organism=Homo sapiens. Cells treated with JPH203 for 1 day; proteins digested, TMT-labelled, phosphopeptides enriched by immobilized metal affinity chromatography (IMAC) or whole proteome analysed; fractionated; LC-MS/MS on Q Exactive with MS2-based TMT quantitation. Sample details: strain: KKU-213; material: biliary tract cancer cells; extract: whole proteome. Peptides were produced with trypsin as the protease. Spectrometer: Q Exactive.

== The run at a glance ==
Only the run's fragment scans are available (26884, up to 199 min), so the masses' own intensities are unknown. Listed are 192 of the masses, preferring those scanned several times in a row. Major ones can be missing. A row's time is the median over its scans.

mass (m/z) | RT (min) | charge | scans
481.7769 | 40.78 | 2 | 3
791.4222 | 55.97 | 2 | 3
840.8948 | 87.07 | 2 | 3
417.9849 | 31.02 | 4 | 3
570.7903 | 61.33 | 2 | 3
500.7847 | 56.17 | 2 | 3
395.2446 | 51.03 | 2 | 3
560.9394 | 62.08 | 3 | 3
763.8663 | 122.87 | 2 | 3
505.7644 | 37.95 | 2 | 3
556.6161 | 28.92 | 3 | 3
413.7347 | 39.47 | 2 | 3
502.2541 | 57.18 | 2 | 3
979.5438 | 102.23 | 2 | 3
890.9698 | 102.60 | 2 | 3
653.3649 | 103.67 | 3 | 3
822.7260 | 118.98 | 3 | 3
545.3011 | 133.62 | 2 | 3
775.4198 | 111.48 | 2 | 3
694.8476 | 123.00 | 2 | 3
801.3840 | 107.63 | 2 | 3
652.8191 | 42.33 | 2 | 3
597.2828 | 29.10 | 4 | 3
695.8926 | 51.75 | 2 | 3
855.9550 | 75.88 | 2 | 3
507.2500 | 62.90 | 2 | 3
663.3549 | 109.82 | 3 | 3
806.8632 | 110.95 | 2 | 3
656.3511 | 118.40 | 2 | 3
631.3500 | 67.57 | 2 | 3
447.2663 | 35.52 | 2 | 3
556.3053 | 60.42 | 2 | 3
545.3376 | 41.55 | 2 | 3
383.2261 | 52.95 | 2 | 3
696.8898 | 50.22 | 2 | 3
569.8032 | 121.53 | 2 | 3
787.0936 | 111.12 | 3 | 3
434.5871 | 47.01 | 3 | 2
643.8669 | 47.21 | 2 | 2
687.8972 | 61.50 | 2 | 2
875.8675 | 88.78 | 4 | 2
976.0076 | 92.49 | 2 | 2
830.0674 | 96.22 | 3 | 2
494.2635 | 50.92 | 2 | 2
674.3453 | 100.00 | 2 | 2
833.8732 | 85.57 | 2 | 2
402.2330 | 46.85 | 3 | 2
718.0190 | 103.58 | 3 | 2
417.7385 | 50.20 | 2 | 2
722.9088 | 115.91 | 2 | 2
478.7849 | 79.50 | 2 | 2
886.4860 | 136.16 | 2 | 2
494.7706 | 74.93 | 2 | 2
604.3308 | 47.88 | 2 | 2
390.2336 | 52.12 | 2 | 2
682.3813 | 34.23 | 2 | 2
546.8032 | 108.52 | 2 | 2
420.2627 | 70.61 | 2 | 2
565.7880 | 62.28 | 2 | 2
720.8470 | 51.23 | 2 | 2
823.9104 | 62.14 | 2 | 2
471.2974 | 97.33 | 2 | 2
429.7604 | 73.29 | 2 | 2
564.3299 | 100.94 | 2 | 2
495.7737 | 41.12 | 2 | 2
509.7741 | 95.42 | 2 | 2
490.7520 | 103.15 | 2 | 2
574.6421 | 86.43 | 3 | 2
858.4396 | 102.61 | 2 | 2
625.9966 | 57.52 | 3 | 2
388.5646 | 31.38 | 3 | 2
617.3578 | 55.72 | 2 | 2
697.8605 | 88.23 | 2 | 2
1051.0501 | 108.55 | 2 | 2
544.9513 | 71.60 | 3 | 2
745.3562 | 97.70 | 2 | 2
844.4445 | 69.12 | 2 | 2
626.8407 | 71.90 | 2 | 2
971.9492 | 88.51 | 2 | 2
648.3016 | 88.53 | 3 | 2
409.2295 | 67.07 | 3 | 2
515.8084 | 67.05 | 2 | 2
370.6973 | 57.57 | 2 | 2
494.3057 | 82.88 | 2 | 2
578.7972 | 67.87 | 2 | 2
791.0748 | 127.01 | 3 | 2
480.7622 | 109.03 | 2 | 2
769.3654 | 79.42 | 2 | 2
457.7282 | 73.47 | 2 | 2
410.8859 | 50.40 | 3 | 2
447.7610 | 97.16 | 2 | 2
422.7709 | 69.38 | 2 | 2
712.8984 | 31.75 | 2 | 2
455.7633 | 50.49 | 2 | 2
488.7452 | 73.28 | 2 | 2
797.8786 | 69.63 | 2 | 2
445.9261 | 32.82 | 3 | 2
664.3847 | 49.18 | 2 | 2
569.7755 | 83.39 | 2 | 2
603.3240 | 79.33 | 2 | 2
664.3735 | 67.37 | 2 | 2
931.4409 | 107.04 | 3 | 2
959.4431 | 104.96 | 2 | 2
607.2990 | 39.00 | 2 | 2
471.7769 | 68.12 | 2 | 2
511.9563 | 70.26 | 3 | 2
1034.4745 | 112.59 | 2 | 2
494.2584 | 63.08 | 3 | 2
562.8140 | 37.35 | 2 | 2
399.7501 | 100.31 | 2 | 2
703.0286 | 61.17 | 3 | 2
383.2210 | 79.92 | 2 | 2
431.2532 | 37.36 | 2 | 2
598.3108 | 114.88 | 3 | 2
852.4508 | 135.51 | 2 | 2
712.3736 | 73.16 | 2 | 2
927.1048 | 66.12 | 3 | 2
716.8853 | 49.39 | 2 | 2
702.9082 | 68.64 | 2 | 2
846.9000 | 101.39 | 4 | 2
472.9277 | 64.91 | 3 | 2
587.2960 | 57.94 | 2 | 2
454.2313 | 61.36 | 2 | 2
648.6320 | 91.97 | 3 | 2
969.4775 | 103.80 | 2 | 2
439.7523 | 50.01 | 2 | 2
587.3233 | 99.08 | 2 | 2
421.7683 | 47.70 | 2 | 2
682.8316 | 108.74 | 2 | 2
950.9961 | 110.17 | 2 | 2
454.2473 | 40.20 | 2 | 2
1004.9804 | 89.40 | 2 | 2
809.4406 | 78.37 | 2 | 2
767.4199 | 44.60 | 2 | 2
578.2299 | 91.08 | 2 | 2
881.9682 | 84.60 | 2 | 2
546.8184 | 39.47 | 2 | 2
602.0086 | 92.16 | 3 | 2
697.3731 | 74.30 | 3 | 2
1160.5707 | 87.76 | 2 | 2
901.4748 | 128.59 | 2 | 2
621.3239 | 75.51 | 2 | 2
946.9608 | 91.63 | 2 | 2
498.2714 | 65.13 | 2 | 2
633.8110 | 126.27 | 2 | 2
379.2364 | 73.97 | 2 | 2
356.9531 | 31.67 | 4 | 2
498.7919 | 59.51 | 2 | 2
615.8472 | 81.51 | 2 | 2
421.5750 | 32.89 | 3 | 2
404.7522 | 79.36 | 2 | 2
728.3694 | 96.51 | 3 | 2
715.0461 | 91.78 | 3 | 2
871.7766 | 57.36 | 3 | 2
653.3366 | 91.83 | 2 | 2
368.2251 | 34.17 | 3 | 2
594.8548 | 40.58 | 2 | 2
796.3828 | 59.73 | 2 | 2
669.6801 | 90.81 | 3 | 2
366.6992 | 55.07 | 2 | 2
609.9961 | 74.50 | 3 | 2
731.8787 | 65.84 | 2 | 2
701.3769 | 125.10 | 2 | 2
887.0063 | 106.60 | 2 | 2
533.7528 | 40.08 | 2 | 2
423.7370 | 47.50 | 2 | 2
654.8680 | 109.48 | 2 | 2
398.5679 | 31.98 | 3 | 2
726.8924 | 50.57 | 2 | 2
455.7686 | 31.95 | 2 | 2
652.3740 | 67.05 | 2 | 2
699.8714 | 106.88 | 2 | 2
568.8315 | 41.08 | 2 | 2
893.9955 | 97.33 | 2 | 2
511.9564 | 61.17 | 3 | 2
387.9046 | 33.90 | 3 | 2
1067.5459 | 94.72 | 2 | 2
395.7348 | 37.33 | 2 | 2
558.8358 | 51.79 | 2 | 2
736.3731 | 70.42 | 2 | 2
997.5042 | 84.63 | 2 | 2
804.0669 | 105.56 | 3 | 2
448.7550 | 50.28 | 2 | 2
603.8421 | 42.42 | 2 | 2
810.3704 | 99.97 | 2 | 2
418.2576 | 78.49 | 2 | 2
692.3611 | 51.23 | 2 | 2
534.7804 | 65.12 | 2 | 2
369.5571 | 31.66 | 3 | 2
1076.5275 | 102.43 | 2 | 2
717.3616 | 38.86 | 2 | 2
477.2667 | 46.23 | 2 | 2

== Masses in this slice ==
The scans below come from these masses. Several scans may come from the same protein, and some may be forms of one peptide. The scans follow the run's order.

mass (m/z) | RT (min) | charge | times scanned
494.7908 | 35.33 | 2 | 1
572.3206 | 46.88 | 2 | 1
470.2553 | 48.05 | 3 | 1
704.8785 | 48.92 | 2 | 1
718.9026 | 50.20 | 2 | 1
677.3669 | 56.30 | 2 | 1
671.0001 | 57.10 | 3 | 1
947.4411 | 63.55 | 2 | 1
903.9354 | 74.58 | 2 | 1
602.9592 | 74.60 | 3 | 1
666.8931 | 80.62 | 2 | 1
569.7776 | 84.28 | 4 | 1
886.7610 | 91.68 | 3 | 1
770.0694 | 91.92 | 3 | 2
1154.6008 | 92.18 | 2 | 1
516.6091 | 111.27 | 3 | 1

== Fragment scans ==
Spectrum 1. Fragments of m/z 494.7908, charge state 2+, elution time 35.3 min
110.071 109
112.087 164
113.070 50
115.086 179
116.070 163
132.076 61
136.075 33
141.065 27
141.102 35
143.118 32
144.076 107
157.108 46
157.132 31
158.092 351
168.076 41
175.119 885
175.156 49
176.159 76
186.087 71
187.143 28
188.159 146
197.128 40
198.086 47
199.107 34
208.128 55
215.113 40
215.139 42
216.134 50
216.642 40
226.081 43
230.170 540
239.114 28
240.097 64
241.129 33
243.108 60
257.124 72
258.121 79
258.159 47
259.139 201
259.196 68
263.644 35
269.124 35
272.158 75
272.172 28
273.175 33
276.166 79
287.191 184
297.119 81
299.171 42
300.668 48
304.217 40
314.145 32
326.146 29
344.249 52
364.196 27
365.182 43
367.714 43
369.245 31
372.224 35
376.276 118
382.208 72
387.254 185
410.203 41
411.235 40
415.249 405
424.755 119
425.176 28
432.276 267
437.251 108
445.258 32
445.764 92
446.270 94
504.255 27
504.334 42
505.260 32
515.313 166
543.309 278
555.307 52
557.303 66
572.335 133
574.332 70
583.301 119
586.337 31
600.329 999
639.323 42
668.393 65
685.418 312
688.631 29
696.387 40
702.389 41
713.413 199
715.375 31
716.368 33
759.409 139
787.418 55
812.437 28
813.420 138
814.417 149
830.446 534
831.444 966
Peak annotations: 175.119 (y1 +R) | 276.166 (y2 +T) | 446.270 (y4 +GL) | 574.332 (y5 +Q) | 702.389 (y6 +Q) | 287.191 (b1 +(tmt)-G) | 415.249 (b2 +Q) | 543.309 (b3 +Q) | 600.329 (b4 +G) | 713.413 (b5 +L) | 157.108 (y1-H2O) | 158.092 (y1-NH3) | 258.159 (y2-H2O) | 259.139 (y2-NH3) | 372.224 (y3-NH3) | 557.303 (y5-NH3) | 583.301 (b4-NH3) | 696.387 (b5-NH3) | 259.196 (a1) | 387.254 (a2) | 515.313 (a3) | 572.335 (a4) | 685.418 (a5) | 272.158 (int GLT) | 299.171 (int QGL) | 314.145 (int QQG) | 112.087 (immonium R-NH3) | 230.170 (whole tag)
Proposed peptide: (tmt)-GQQGLTR (0.99)
Protein: Ribonucleases P/MRP protein subunit POP1 (POP1, Q99575)

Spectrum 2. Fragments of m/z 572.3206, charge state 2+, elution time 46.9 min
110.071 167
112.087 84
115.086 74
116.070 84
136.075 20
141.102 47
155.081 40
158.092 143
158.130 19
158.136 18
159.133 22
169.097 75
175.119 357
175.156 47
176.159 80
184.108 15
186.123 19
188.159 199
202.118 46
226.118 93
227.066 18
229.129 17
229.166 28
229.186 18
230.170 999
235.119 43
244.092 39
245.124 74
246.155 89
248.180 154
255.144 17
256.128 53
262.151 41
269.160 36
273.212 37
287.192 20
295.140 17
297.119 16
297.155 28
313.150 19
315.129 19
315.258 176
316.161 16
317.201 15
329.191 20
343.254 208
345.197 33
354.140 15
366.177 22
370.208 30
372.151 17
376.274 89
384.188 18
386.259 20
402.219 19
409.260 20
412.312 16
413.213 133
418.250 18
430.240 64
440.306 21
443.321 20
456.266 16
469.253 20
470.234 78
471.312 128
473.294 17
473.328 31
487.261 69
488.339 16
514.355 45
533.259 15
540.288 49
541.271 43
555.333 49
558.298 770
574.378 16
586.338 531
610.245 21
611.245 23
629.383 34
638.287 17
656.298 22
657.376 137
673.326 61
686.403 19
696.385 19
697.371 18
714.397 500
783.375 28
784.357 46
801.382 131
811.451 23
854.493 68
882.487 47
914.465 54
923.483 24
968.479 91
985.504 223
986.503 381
Peak annotations: 175.119 (y1 +R) | 262.151 (y2 +S) | 430.240 (y4 +PA) | 487.261 (y5 +G) | 558.298 (y6 +A) | 673.326 (y7 +D) | 801.382 (y8 +Q) | 343.254 (b1 +(tmt)-I) | 471.312 (b2 +Q) | 586.338 (b3 +D) | 657.376 (b4 +A) | 714.397 (b5 +G) | 811.451 (b6 +P) | 882.487 (b7 +A) | 158.092 (y1-NH3) | 245.124 (y2-NH3) | 316.161 (y3-NH3) | 413.213 (y4-NH3) | 469.253 (y5-H2O) | 470.234 (y5-NH3) | 540.288 (y6-H2O) | 541.271 (y6-NH3) | 656.298 (y7-NH3) | 783.375 (y8-H2O) | 784.357 (y8-NH3) | 696.385 (b5-H2O) | 697.371 (b5-NH3) | 315.258 (a1) | 443.321 (a2) | 629.383 (a4) | 686.403 (a5) | 854.493 (a7) | 141.102 (int PA-CO) | 155.081 (int GP) | 169.097 (int PA) | 226.118 (int AGP) | 244.092 (int QD) | 256.128 (int PAS) | 297.155 (int AGPA) | 313.150 (int GPAS) | 315.129 (int QDA) | 372.151 (int QDAG) | 112.087 (immonium R-NH3) | 230.170 (whole tag)
Proposed peptide: (tmt)-IQDAGPASR (0.99)
Protein: Zinc finger CCCH-type antiviral protein 1 (ZC3HAV1, Q7Z2W4)

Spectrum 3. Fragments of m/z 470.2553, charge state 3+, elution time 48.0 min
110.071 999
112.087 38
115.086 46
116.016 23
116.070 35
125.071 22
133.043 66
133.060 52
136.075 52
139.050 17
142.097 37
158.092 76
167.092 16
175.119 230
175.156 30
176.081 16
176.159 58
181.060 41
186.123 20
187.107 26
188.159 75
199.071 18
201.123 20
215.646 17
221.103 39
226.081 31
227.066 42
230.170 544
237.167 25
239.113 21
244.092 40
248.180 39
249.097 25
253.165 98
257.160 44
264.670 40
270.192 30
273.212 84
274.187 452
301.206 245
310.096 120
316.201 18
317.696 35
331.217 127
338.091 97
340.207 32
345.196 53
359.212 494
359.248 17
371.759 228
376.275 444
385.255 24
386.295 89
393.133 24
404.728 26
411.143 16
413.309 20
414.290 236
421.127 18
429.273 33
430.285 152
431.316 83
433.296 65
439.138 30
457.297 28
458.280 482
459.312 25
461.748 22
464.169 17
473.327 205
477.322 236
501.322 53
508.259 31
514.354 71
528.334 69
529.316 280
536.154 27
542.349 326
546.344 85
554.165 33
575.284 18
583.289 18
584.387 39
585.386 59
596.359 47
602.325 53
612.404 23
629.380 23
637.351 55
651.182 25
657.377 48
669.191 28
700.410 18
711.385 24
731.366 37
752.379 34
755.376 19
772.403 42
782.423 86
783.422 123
Peak annotations: 376.275 (y1 +K(tmt)) | 477.322 (y2 +T) | 637.351 (y3 +C(cam)) | 752.379 (y4 +D) | 359.212 (b1 +(tmt)-E) | 458.280 (b2 +V) | 529.316 (b3 +A) | 657.377 (b4 +Q) | 772.403 (b5 +D) | 359.248 (y1-NH3) | 459.312 (y2-H2O) | 755.376 (b5-NH3) | 331.217 (a1) | 430.285 (a2) | 501.322 (a3) | 629.380 (a4) | 133.043 (immonium C(cam)) | 230.170 (whole tag)
Proposed peptide: (tmt)-EVAQDC(cam)TK(tmt) (0.99)
Protein: Mitochondrial import receptor subunit TOM70 (TOMM70, O94826)

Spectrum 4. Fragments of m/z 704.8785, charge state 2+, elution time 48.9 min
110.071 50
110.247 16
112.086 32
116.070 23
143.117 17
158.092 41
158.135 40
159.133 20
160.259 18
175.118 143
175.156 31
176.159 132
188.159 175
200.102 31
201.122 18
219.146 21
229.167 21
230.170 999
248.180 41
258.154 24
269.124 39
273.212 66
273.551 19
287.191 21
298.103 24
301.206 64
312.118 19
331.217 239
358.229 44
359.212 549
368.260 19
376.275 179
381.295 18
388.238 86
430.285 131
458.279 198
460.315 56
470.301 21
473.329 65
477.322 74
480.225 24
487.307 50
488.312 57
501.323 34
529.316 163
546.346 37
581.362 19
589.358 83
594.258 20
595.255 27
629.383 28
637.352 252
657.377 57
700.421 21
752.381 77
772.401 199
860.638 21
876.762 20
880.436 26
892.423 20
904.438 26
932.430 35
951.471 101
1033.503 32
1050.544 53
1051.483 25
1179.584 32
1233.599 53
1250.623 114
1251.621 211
The same neutral mass as scan 3, in a different charge state. The peaks in common include that scan's b2, b3, b4, b5, y1, y2, y3 and y4.
Peak annotations: 376.275 (y1 +K(tmt)) | 477.322 (y2 +T) | 637.352 (y3 +C(cam)) | 752.381 (y4 +D) | 880.436 (y5 +Q) | 951.471 (y6 +A) | 1050.544 (y7 +V) | 359.212 (b1 +(tmt)-E) | 458.279 (b2 +V) | 529.316 (b3 +A) | 657.377 (b4 +Q) | 772.401 (b5 +D) | 932.430 (b6 +C(cam)) | 331.217 (a1) | 430.285 (a2) | 501.323 (a3) | 629.383 (a4) | 904.438 (a6) | 200.102 (int AQ) | 230.170 (whole tag)
Proposed peptide: (tmt)-EVAQDC(cam)TK(tmt) (0.99)
Protein: Mitochondrial import receptor subunit TOM70 (TOMM70, O94826)

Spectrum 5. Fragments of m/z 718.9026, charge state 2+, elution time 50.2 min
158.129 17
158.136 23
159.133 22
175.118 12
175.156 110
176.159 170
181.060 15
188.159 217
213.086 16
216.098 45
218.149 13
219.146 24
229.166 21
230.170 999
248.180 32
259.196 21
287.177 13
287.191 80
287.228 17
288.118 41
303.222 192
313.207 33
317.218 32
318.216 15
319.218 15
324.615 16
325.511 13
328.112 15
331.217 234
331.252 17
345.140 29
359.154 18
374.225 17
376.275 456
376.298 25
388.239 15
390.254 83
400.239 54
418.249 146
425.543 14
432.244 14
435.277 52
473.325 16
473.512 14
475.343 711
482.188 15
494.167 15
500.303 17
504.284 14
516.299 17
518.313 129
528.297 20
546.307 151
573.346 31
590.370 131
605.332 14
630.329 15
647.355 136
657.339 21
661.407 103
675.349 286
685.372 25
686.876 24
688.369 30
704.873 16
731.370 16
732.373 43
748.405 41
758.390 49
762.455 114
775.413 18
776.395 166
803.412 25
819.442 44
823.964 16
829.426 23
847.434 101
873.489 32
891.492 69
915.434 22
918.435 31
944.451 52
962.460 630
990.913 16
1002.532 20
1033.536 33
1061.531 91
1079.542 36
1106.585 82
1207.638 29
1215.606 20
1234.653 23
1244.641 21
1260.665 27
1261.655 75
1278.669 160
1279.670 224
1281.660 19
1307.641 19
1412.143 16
Peak annotations: 376.275 (y1 +K(tmt)) | 475.343 (y2 +V) | 590.370 (y3 +D) | 661.407 (y4 +A) | 762.455 (y5 +T) | 891.492 (y6 +E) | 1106.585 (y8 +SQ) | 331.217 (b1 +(tmt)-T) | 418.249 (b2 +S) | 546.307 (b3 +Q) | 675.349 (b4 +E) | 776.395 (b5 +T) | 847.434 (b6 +A) | 962.460 (b7 +D) | 1061.531 (b8 +V) | 573.346 (y3-NH3) | 873.489 (y6-H2O) | 1002.532 (y7-NH3) | 400.239 (b2-H2O) | 528.297 (b3-H2O) | 657.339 (b4-H2O) | 758.390 (b5-H2O) | 829.426 (b6-H2O) | 944.451 (b7-H2O) | 303.222 (a1) | 390.254 (a2) | 518.313 (a3) | 647.355 (a4) | 748.405 (a5) | 819.442 (a6) | 1033.536 (a8) | 216.098 (int SQ) | 288.118 (int TAD) | 345.140 (int SQE) | 359.154 (int QET) | 230.170 (whole tag)
Proposed peptide: (tmt)-TSQETADVK(tmt) (0.99)
Protein: Nuclear pore complex protein Nup93 (NUP93, Q8N1F7)

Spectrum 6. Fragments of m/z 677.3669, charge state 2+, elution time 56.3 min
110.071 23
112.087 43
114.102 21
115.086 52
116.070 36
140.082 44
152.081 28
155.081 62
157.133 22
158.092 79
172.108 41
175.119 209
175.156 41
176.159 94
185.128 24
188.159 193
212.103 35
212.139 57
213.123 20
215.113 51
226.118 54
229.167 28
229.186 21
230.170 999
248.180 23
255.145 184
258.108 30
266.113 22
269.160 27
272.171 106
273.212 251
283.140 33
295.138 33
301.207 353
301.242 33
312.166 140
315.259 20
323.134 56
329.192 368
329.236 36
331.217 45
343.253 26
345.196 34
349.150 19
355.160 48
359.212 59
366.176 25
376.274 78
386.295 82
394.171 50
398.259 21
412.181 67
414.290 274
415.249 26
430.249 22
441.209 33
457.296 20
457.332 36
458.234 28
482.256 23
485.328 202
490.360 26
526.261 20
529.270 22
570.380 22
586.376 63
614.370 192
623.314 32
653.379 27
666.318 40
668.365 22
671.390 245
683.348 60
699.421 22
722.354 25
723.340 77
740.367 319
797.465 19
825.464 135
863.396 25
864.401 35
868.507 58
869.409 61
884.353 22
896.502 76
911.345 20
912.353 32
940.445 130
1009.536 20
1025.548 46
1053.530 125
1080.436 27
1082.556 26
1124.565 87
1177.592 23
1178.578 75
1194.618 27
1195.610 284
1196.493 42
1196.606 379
Peak annotations: 175.119 (y1 +R) | 272.171 (y2 +P) | 329.192 (y3 +G) | 458.234 (y4 +E) | 529.270 (y5 +A) | 683.348 (y7 +PG) | 740.367 (y8 +G) | 869.409 (y9 +E) | 940.445 (y10 +A) | 1053.530 (y11 +L) | 301.207 (b1 +(tmt)-A) | 414.290 (b2 +L) | 485.328 (b3 +A) | 614.370 (b4 +E) | 671.390 (b5 +G) | 825.464 (b7 +PG) | 896.502 (b8 +A) | 1025.548 (b9 +E) | 1082.556 (b10 +G) | 158.092 (y1-NH3) | 255.145 (y2-NH3) | 312.166 (y3-NH3) | 441.209 (y4-NH3) | 666.318 (y7-NH3) | 722.354 (y8-H2O) | 723.340 (y8-NH3) | 653.379 (b5-H2O) | 273.212 (a1) | 386.295 (a2) | 457.332 (a3) | 586.376 (a4) | 797.465 (a7) | 868.507 (a8) | 668.365 (p-H2O(2+)) | 155.081 (int GP) | 157.133 (int LA-CO) | 185.128 (int LA) | 212.103 (int GPG) | 226.118 (int PGA) | 258.108 (int AEG) | 283.140 (int GPGA) | 355.160 (int AEGP) | 412.181 (int PGAEG) | 112.087 (immonium R-NH3) | 230.170 (whole tag)
Proposed peptide: (tmt)-ALAEGPGAEGPR (0.99)
Protein: Transcription intermediary factor 1-beta (TRIM28, Q13263)

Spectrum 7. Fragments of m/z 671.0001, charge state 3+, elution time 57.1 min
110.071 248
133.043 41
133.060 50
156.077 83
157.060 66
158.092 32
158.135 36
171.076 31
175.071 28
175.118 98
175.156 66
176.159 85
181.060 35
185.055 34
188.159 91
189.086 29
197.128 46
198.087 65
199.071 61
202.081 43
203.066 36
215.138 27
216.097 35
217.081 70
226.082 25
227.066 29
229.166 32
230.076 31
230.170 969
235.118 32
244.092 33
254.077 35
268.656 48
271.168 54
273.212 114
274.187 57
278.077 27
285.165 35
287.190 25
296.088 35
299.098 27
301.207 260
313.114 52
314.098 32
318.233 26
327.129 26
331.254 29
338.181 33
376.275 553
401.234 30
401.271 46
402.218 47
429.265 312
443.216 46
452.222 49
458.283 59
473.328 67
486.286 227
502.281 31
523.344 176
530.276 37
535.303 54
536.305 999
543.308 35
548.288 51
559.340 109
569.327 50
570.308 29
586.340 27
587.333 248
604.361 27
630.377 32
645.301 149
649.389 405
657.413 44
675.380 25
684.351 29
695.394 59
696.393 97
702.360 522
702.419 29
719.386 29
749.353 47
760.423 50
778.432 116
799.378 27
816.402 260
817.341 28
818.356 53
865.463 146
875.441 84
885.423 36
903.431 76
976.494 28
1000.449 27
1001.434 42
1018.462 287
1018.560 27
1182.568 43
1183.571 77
Peak annotations: 376.275 (y1 +K(tmt)) | 536.305 (y2 +C(cam)) | 268.656 (y2(2+)) | 649.389 (y3 +I) | 778.432 (y4 +E) | 865.463 (y5 +S) | 301.207 (b1 +(tmt)-A) | 429.265 (b2 +Q) | 486.286 (b3 +G) | 587.333 (b4 +T) | 702.360 (b5 +D) | 816.402 (b6 +N) | 903.431 (b7 +S) | 1018.462 (b8 +D) | 760.423 (y4-H2O) | 976.494 (y6-NH3) | 569.327 (b4-H2O) | 570.308 (b4-NH3) | 684.351 (b5-H2O) | 799.378 (b6-NH3) | 885.423 (b7-H2O) | 1000.449 (b8-H2O) | 1001.434 (b8-NH3) | 273.212 (a1) | 401.271 (a2) | 559.340 (a4) | 875.441 (a7) | 175.071 (int SD-CO) | 185.055 (int SD-H2O) | 189.086 (int TD-CO) | 198.087 (int QS-H2O) | 199.071 (int TD-H2O) | 202.081 (int NS) | 203.066 (int SD) | 216.097 (int QS) | 217.081 (int TD) | 230.076 (int DN) | 244.092 (int DQ) | 133.043 (immonium C(cam)) | 230.170 (whole tag)
Proposed peptide: (tmt)-AQGTDNSDQSEIC(cam)K(tmt) (0.99)
Protein: Thyroid receptor-interacting protein 11 (TRIP11, Q15643)

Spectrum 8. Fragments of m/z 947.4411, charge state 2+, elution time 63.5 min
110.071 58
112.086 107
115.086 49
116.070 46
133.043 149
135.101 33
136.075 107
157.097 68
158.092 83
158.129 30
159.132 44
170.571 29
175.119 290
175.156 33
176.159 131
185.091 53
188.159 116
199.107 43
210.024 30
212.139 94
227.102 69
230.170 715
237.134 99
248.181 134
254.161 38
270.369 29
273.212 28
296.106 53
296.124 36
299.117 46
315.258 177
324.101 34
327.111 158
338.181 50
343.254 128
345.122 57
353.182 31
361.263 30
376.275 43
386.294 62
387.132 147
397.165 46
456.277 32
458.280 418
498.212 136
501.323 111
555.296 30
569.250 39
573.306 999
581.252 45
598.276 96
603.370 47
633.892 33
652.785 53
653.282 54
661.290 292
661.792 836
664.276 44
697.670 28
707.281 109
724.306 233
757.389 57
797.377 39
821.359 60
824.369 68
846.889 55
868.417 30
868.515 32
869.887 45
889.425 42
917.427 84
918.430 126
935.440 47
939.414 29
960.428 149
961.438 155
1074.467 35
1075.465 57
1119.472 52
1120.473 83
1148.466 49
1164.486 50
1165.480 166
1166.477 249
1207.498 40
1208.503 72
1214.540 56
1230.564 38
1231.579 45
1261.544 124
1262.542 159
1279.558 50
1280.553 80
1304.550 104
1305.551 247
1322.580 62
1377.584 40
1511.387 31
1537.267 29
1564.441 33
Peak annotations: 175.119 (y1 +R) | 338.181 (y2 +Y) | 498.212 (y3 +C(cam)) | 724.306 (y5 +PE) | 569.250 (y8(2+) +C(cam)PR) | 661.290 (y10(2+) +PS) | 343.254 (b1 +(tmt)-L) | 458.280 (b2 +D) | 573.306 (b3 +D) | 757.389 (b5 +PS) | 917.427 (b6 +C(cam)) | 158.092 (y1-NH3) | 707.281 (y5-NH3) | 960.428 (y7-NH3) | 1119.472 (y8-H2O) | 1120.473 (y8-NH3) | 1207.498 (y9-NH3) | 1304.550 (y10-NH3) | 555.296 (b3-H2O) | 315.258 (a1) | 889.425 (a6) | 327.111 (int PSC(cam)-H2O) | 345.122 (int PSC(cam)) | 387.132 (int PEC(cam)) | 598.276 (int PSC(cam)PR) | 112.086 (immonium R-NH3) | 133.043 (immonium C(cam)) | 136.075 (immonium Y) | 230.170 (whole tag) | 961.438 (y7-NH3 iso1)
Proposed peptide: (tmt)-LDDPSC(cam)PRPEC(cam)YR (0.99)
Protein: Eukaryotic translation initiation factor 2 subunit 3B (EIF2S3B, Q2VIR3) (or a close relative)

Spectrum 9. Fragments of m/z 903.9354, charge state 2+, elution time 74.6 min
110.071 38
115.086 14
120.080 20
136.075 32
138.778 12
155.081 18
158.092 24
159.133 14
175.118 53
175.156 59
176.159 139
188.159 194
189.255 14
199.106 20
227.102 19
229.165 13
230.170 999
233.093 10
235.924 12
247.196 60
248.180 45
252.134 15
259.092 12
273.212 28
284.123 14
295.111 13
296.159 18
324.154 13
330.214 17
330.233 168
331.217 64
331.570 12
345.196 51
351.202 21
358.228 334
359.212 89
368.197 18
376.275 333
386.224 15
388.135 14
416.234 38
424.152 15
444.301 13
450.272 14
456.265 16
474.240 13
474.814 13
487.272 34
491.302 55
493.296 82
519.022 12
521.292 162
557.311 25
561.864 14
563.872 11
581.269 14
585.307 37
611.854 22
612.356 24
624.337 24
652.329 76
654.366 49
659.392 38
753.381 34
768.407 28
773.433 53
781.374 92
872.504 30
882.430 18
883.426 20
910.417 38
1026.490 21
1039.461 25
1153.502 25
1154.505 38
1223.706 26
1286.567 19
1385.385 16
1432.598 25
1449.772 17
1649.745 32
Peak annotations: 376.275 (y1 +K(tmt)) | 491.302 (y2 +D) | 654.366 (y3 +Y) | 768.407 (y4 +N) | 1026.490 (y6 +EE) | 1286.567 (y8 +ME) | 358.228 (b1 +(tmt)-Q) | 521.292 (b2 +Y) | 652.329 (b3 +M) | 781.374 (b4 +E) | 910.417 (b5 +E) | 1039.461 (b6 +E) | 1153.502 (b7 +N) | 330.233 (a1) | 493.296 (a2) | 624.337 (a3) | 753.381 (a4) | 388.135 (int EEE) | 424.152 (int YME) | 136.075 (immonium Y) | 230.170 (whole tag)
Proposed peptide: (tmt)-QYMEEENYDK(tmt) (0.99)
Protein: Mitochondrial import receptor subunit TOM70 (TOMM70, O94826)

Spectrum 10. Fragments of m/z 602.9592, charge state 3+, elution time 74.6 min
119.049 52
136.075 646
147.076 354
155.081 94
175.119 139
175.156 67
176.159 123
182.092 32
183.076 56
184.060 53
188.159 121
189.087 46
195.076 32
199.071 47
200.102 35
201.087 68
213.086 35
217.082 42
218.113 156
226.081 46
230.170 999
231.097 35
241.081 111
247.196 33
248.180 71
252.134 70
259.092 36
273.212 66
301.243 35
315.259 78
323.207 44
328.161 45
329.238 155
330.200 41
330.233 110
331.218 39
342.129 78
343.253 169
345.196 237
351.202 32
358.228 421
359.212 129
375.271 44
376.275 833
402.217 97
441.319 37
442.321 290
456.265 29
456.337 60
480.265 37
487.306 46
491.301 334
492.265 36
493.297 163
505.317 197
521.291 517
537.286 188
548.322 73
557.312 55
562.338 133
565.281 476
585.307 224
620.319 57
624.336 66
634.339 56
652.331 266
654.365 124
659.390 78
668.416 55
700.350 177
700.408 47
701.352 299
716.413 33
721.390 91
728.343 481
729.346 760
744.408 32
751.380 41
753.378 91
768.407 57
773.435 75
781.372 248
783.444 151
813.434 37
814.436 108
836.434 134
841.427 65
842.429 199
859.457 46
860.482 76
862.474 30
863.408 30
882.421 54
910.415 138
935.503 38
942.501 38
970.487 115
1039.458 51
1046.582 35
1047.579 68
The same neutral mass as scan 9, in a different charge state and at about the same time. The peaks in common include that scan's b3, b4, b5, b6, y1, y2, y3 and y4.
Peak annotations: 376.275 (y1 +K(tmt)) | 491.301 (y2 +D) | 654.365 (y3 +Y) | 768.407 (y4 +N) | 358.228 (b1 +(tmt)-Q) | 521.291 (b2 +Y) | 652.331 (b3 +M) | 781.372 (b4 +E) | 910.415 (b5 +E) | 1039.458 (b6 +E) | 751.380 (y4-NH3) | 330.233 (a1) | 493.297 (a2) | 624.336 (a3) | 753.378 (a4) | 882.421 (a5) | 136.075 (immonium Y) | 230.170 (whole tag)
Proposed peptide: (tmt)-QYMEEENYDK(tmt) (0.99)
Protein: Mitochondrial import receptor subunit TOM70 (TOMM70, O94826)

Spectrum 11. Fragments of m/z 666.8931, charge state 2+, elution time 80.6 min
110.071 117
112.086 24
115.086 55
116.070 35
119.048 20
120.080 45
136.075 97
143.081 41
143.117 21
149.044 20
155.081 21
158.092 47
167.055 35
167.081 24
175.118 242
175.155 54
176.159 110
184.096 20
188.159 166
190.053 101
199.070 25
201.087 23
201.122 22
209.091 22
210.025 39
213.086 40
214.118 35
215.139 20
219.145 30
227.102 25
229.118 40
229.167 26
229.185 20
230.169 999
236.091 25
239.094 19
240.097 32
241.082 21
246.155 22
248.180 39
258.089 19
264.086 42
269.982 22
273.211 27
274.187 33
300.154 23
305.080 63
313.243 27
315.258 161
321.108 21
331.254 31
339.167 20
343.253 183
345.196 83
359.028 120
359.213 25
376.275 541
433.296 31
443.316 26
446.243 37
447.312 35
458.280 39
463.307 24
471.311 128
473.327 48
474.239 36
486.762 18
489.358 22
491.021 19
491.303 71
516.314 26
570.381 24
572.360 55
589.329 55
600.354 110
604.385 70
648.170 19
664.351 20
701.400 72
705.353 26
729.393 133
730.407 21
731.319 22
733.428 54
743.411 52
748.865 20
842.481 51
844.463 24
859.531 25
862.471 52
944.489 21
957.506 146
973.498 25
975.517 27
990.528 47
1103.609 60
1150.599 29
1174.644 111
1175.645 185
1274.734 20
Peak annotations: 376.275 (y1 +K(tmt)) | 491.303 (y2 +D) | 604.385 (y3 +L) | 733.428 (y4 +E) | 862.471 (y5 +E) | 990.528 (y6 +Q) | 343.253 (b1 +(tmt)-L) | 471.311 (b2 +Q) | 600.354 (b3 +E) | 729.393 (b4 +E) | 842.481 (b5 +L) | 957.506 (b6 +D) | 844.463 (y5-H2O) | 973.498 (y6-NH3) | 486.762 (y6-H2O(2+)) | 315.258 (a1) | 443.316 (a2) | 572.360 (a3) | 701.400 (a4) | 230.169 (whole tag)
Proposed peptide: (tmt)-LQEELDK(tmt) (0.70); else (tmt)-LQEEIDK(tmt) (0.25); else (tmt)-IQEELDK(tmt) (0.05)
Protein: Thyroid receptor-interacting protein 11 (TRIP11, Q15643) (or a close relative)

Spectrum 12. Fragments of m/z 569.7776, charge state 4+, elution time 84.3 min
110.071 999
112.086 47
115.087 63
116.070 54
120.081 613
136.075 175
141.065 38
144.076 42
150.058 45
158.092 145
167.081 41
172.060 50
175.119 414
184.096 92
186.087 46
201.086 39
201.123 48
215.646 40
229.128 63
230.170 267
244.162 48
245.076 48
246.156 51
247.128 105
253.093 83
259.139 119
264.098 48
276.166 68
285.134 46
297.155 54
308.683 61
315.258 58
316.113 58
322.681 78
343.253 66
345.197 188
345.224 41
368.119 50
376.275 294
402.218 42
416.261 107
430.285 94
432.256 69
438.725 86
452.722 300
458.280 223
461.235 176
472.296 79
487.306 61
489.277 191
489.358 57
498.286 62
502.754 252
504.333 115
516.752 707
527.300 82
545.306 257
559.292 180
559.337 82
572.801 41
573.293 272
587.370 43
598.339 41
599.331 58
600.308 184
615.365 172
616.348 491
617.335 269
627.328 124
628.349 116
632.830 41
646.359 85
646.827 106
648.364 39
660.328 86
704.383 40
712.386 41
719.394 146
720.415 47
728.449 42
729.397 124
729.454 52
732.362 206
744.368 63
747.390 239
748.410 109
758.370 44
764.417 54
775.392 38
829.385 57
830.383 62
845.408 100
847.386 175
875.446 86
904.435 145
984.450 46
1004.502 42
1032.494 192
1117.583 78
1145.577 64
Peak annotations: 175.119 (y1 +R) | 276.166 (y2 +T) | 432.256 (y4 +GV) | 489.277 (y5 +G) | 617.335 (y6 +Q) | 732.362 (y7 +D) | 847.386 (y8 +D) | 984.450 (y9 +H) | 322.681 (b3(2+) +(tmt)-REE) | 775.392 (b4 +M) | 904.435 (b5 +E) | 452.722 (b5(2+)) | 1032.494 (b6 +Q) | 516.752 (b6(2+)) | 1145.577 (b7 +L) | 573.293 (b7(2+)) | 646.827 (b8(2+) +F) | 830.383 (b11(2+) +HDD) | 158.092 (y1-NH3) | 259.139 (y2-NH3) | 600.308 (y6-NH3) | 829.385 (y8-H2O) | 498.286 (b2-NH3) | 627.328 (b3-NH3) | 758.370 (b4-NH3) | 1004.502 (a6) | 1117.583 (a7) | 186.087 (int QG) | 201.123 (int VT) | 253.093 (int HD) | 285.134 (int FH) | 368.119 (int HDD) | 110.071 (immonium H) | 112.086 (immonium R-NH3) | 120.081 (immonium F) | 230.170 (whole tag)
Proposed peptide: (tmt)-REEMEQLFHDDQGGVTR (0.99)
Protein: Thyroid receptor-interacting protein 11 (TRIP11, Q15643)

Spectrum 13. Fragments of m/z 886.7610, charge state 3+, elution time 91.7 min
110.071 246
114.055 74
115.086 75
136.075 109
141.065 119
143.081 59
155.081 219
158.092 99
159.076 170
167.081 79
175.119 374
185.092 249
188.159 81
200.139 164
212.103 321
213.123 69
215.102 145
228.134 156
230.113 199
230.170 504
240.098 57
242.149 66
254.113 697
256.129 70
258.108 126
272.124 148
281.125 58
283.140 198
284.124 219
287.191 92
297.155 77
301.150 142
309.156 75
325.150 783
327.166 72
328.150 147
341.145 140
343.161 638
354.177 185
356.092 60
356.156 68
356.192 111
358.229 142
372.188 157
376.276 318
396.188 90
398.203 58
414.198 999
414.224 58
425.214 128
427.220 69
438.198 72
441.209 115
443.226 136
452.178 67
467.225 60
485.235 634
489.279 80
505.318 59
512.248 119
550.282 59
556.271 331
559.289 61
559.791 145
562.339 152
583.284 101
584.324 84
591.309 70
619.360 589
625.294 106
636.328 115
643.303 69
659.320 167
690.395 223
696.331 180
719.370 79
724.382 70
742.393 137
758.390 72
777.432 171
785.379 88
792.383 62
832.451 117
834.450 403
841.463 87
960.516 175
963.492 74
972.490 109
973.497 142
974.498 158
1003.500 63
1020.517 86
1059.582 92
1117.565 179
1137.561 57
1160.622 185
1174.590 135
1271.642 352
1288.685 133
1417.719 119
Peak annotations: 376.276 (y1 +K(tmt)) | 505.318 (y2 +E) | 562.339 (y3 +G) | 619.360 (y4 +G) | 690.395 (y5 +A) | 777.432 (y6 +S) | 834.450 (y7 +G) | 963.492 (y8 +E) | 1020.517 (y9 +G) | 1117.565 (y10 +P) | 559.289 (y10(2+)) | 1174.590 (y11 +G) | 1271.642 (y12 +P) | 636.328 (y12(2+)) | 114.055 (b1 +(ac)-A) | 185.092 (b2 +A) | 272.124 (b3 +S) | 343.161 (b4 +A) | 414.198 (b5 +A) | 485.235 (b6 +A) | 556.271 (b7 +A) | 643.303 (b8 +S) | 785.379 (b10 +AA) | 550.282 (y10-H2O(2+)) | 167.081 (b2-H2O) | 254.113 (b3-H2O) | 325.150 (b4-H2O) | 396.188 (b5-H2O) | 467.225 (b6-H2O) | 625.294 (b8-H2O) | 696.331 (b9-H2O) | 115.086 (int AA-CO) | 141.065 (int AS-H2O) | 143.081 (int AA) | 155.081 (int PG) | 159.076 (int AS) | 212.103 (int GPG) | 230.113 (int ASA) | 284.124 (int PGE) | 301.150 (int ASAA) | 309.156 (int PGPG) | 341.145 (int GPGE) | 438.198 (int PGPGE) | 230.170 (whole tag)
Proposed peptide: (ac)-AASAAAASAAAASAASGSPGPGEGSAGGEK(tmt) (0.99)
Protein: Transcription intermediary factor 1-beta (TRIM28, Q13263)

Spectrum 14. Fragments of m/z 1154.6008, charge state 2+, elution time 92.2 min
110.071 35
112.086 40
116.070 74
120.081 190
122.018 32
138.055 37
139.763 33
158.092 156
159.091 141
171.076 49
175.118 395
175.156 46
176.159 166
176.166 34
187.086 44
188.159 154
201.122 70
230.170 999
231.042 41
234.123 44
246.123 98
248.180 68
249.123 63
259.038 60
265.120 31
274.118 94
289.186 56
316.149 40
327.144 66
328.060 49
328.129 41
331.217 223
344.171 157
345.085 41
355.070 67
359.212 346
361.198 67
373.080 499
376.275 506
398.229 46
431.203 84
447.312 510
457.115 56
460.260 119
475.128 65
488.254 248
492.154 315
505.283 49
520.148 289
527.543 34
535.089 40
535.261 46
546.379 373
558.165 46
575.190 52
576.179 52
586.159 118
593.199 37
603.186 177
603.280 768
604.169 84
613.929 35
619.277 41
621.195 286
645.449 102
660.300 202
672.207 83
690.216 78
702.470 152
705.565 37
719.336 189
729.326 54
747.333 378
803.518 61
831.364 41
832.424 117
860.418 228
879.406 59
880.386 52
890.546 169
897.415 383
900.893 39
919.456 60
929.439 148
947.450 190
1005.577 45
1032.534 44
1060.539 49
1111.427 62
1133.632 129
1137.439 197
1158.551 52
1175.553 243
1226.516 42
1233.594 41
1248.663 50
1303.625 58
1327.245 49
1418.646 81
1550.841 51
Peak annotations: 376.275 (y1 +K(tmt)) | 447.312 (y2 +A) | 546.379 (y3 +V) | 645.449 (y4 +V) | 702.470 (y5 +G) | 803.518 (y6 +T) | 890.546 (y7 +S) | 1005.577 (y8 +D) | 1133.632 (y10 +GA) | 1248.663 (y11 +D) | 359.212 (b1 +(tmt)-E) | 488.254 (b2 +E) | 603.280 (b3 +D) | 660.300 (b4 +G) | 747.333 (b5 +S) | 860.418 (b6 +L) | 947.450 (b7 +S) | 1060.539 (b8 +L) | 1175.553 (b9 +D) | 1303.625 (b11 +GA) | 1418.646 (b12 +D) | 729.326 (b5-H2O) | 929.439 (b7-H2O) | 331.217 (a1) | 460.260 (a2) | 719.336 (a5) | 832.424 (a6) | 919.456 (a7) | 1032.534 (a8) | 201.122 (int SL) | 316.149 (int SLD) | 230.170 (whole tag)
Proposed peptide: (tmt)-EEDGSLSLDGADSTGVVAK(tmt) (0.99)
Protein: Transcription intermediary factor 1-beta (TRIM28, Q13263)

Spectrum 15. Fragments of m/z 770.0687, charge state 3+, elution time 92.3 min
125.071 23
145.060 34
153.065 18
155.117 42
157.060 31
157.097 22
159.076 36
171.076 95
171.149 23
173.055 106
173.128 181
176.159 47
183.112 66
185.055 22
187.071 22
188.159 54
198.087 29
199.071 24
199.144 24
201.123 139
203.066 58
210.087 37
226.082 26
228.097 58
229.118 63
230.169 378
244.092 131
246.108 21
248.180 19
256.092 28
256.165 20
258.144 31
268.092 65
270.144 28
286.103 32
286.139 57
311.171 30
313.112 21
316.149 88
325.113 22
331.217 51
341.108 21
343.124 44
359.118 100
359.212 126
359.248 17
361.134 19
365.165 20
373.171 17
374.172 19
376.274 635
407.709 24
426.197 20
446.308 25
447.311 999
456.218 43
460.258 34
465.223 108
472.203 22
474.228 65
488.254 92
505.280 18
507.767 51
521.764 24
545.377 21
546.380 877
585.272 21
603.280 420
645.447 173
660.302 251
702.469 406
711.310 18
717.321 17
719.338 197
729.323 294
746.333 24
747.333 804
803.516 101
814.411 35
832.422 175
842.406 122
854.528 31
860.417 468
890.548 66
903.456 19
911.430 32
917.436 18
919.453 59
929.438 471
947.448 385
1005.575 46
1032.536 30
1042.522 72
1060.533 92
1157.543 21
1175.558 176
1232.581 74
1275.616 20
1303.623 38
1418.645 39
The same neutral mass as scan 14, in a different charge state and at about the same time. Shared peaks include scan 14's y1, y2, y3, y4, y5, y6, y7 and y8.
Peak annotations: 376.274 (y1 +K(tmt)) | 447.311 (y2 +A) | 546.380 (y3 +V) | 645.447 (y4 +V) | 702.469 (y5 +G) | 803.516 (y6 +T) | 890.548 (y7 +S) | 1005.575 (y8 +D) | 359.212 (b1 +(tmt)-E) | 488.254 (b2 +E) | 603.280 (b3 +D) | 660.302 (b4 +G) | 747.333 (b5 +S) | 860.417 (b6 +L) | 947.448 (b7 +S) | 1060.533 (b8 +L) | 1175.558 (b9 +D) | 1232.581 (b10 +G) | 1303.623 (b11 +A) | 1418.645 (b12 +D) | 359.248 (y1-NH3) | 585.272 (b3-H2O) | 729.323 (b5-H2O) | 842.406 (b6-H2O) | 929.438 (b7-H2O) | 1042.522 (b8-H2O) | 1157.543 (b9-H2O) | 331.217 (a1) | 460.258 (a2) | 719.338 (a5) | 832.422 (a6) | 919.453 (a7) | 1032.536 (a8) | 1275.616 (a11) | 145.060 (int GS) | 157.097 (int GV) | 159.076 (int TG) | 171.149 (int VV-CO) | 173.055 (int DG) | 173.128 (int SL-CO) | 183.112 (int SL-H2O) | 185.055 (int DS-H2O) | 187.071 (int AD) | 199.144 (int VV) | 201.123 (int SL) | 203.066 (int DS) | 228.097 (int STG-H2O) | 229.118 (int LD) | 244.092 (int DGA) | 246.108 (int STG) | 256.165 (int GVV) | 258.144 (int GSL) | 286.139 (int LDG) | 316.149 (int SLD) | 359.118 (int DGAD) | 361.134 (int DSTG) | 373.171 (int DGSL) | 230.169 (whole tag)
Proposed peptide: (tmt)-EEDGSLSLDGADSTGVVAK(tmt) (0.99)
Protein: Transcription intermediary factor 1-beta (TRIM28, Q13263)

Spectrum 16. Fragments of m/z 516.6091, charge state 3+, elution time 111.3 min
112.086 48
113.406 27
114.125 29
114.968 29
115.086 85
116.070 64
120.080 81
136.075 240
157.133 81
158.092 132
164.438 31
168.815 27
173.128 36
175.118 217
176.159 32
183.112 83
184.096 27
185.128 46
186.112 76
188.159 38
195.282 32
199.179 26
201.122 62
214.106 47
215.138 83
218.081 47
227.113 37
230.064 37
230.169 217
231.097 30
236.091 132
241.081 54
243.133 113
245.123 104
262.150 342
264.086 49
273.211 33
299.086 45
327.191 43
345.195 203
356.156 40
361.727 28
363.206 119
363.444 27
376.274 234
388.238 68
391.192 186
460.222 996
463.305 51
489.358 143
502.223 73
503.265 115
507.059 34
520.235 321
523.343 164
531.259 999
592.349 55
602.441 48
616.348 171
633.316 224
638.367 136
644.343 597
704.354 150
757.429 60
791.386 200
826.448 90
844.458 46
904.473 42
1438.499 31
Peak annotations: 175.118 (y1 +R) | 262.150 (y2 +S) | 391.192 (y3 +E) | 520.235 (y4 +E) | 633.316 (y5 +I) | 704.354 (y6 +A) | 791.386 (y7 +S) | 904.473 (y8 +L) | 345.195 (b1 +(tmt)-D) | 460.222 (b2 +N(deam)) | 531.259 (b3 +A) | 644.343 (b4 +L) | 757.429 (b5 +L) | 844.458 (b6 +S) | 158.092 (y1-NH3) | 245.123 (y2-NH3) | 502.223 (y4-H2O) | 826.448 (b6-H2O) | 503.265 (a3) | 616.348 (a4) | 157.133 (int AL-CO) | 173.128 (int LS-CO) | 183.112 (int LS-H2O) | 185.128 (int AL) | 201.122 (int LS) | 215.138 (int IE-CO) | 243.133 (int IE) | 112.086 (immonium R-NH3) | 230.169 (whole tag)
Proposed peptide: (tmt)-DN(deam)ALLSAIEESR (0.99)
Protein: Nuclear pore complex protein Nup93 (NUP93, Q8N1F7)

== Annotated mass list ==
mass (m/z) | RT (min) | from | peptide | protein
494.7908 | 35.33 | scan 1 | (tmt)-GQQGLTR | POP1
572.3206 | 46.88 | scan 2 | (tmt)-IQDAGPASR | ZC3HAV1
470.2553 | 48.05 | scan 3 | (tmt)-EVAQDC(cam)TK(tmt) | TOMM70
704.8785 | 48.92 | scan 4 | (tmt)-EVAQDC(cam)TK(tmt) | TOMM70
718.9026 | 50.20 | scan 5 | (tmt)-TSQETADVK(tmt) | NUP93
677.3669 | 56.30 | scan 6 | (tmt)-ALAEGPGAEGPR | TRIM28
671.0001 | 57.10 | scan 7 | (tmt)-AQGTDNSDQSEIC(cam)K(tmt) | TRIP11
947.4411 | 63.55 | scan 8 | (tmt)-LDDPSC(cam)PRPEC(cam)YR | EIF2S3B (or a close relative)
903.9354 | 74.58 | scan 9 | (tmt)-QYMEEENYDK(tmt) | TOMM70
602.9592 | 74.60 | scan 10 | (tmt)-QYMEEENYDK(tmt) | TOMM70
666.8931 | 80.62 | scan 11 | (tmt)-LQEELDK(tmt) (I or L uncertain) | TRIP11 (or a close relative)
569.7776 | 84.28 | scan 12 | (tmt)-REEMEQLFHDDQGGVTR | TRIP11
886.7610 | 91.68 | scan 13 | (ac)-AASAAAASAAAASAASGSPGPGEGSAGGEK(tmt) | TRIM28
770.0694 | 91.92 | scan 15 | (tmt)-EEDGSLSLDGADSTGVVAK(tmt) | TRIM28
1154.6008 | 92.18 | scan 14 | (tmt)-EEDGSLSLDGADSTGVVAK(tmt) | TRIM28
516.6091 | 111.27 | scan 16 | (tmt)-DN(deam)ALLSAIEESR | NUP93

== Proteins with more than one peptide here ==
- Scans 3, 4, 9 and 10: 2 peptides of Mitochondrial import receptor subunit TOM70 (TOMM70, O94826). These scans cover residues 171-178 and 303-312 of its 608 residues.
- Scans 5 and 16: 2 peptides of Nuclear pore complex protein Nup93 (NUP93, Q8N1F7). These scans cover residues 51-59 and 107-118 of its 819 residues.
- Scans 6, 13, 14 and 15: 3 peptides of Transcription intermediary factor 1-beta (TRIM28, Q13263). These scans cover residues 2-31, 580-591 and 677-695 of its 835 residues.
- Scans 7, 11 and 12: 3 peptides of Thyroid receptor-interacting protein 11 (TRIP11, Q15643). These scans cover residues 200-213, 827-833 and 1814-1830 of its 1979 residues. 1 of the peptides could also come from a close relative.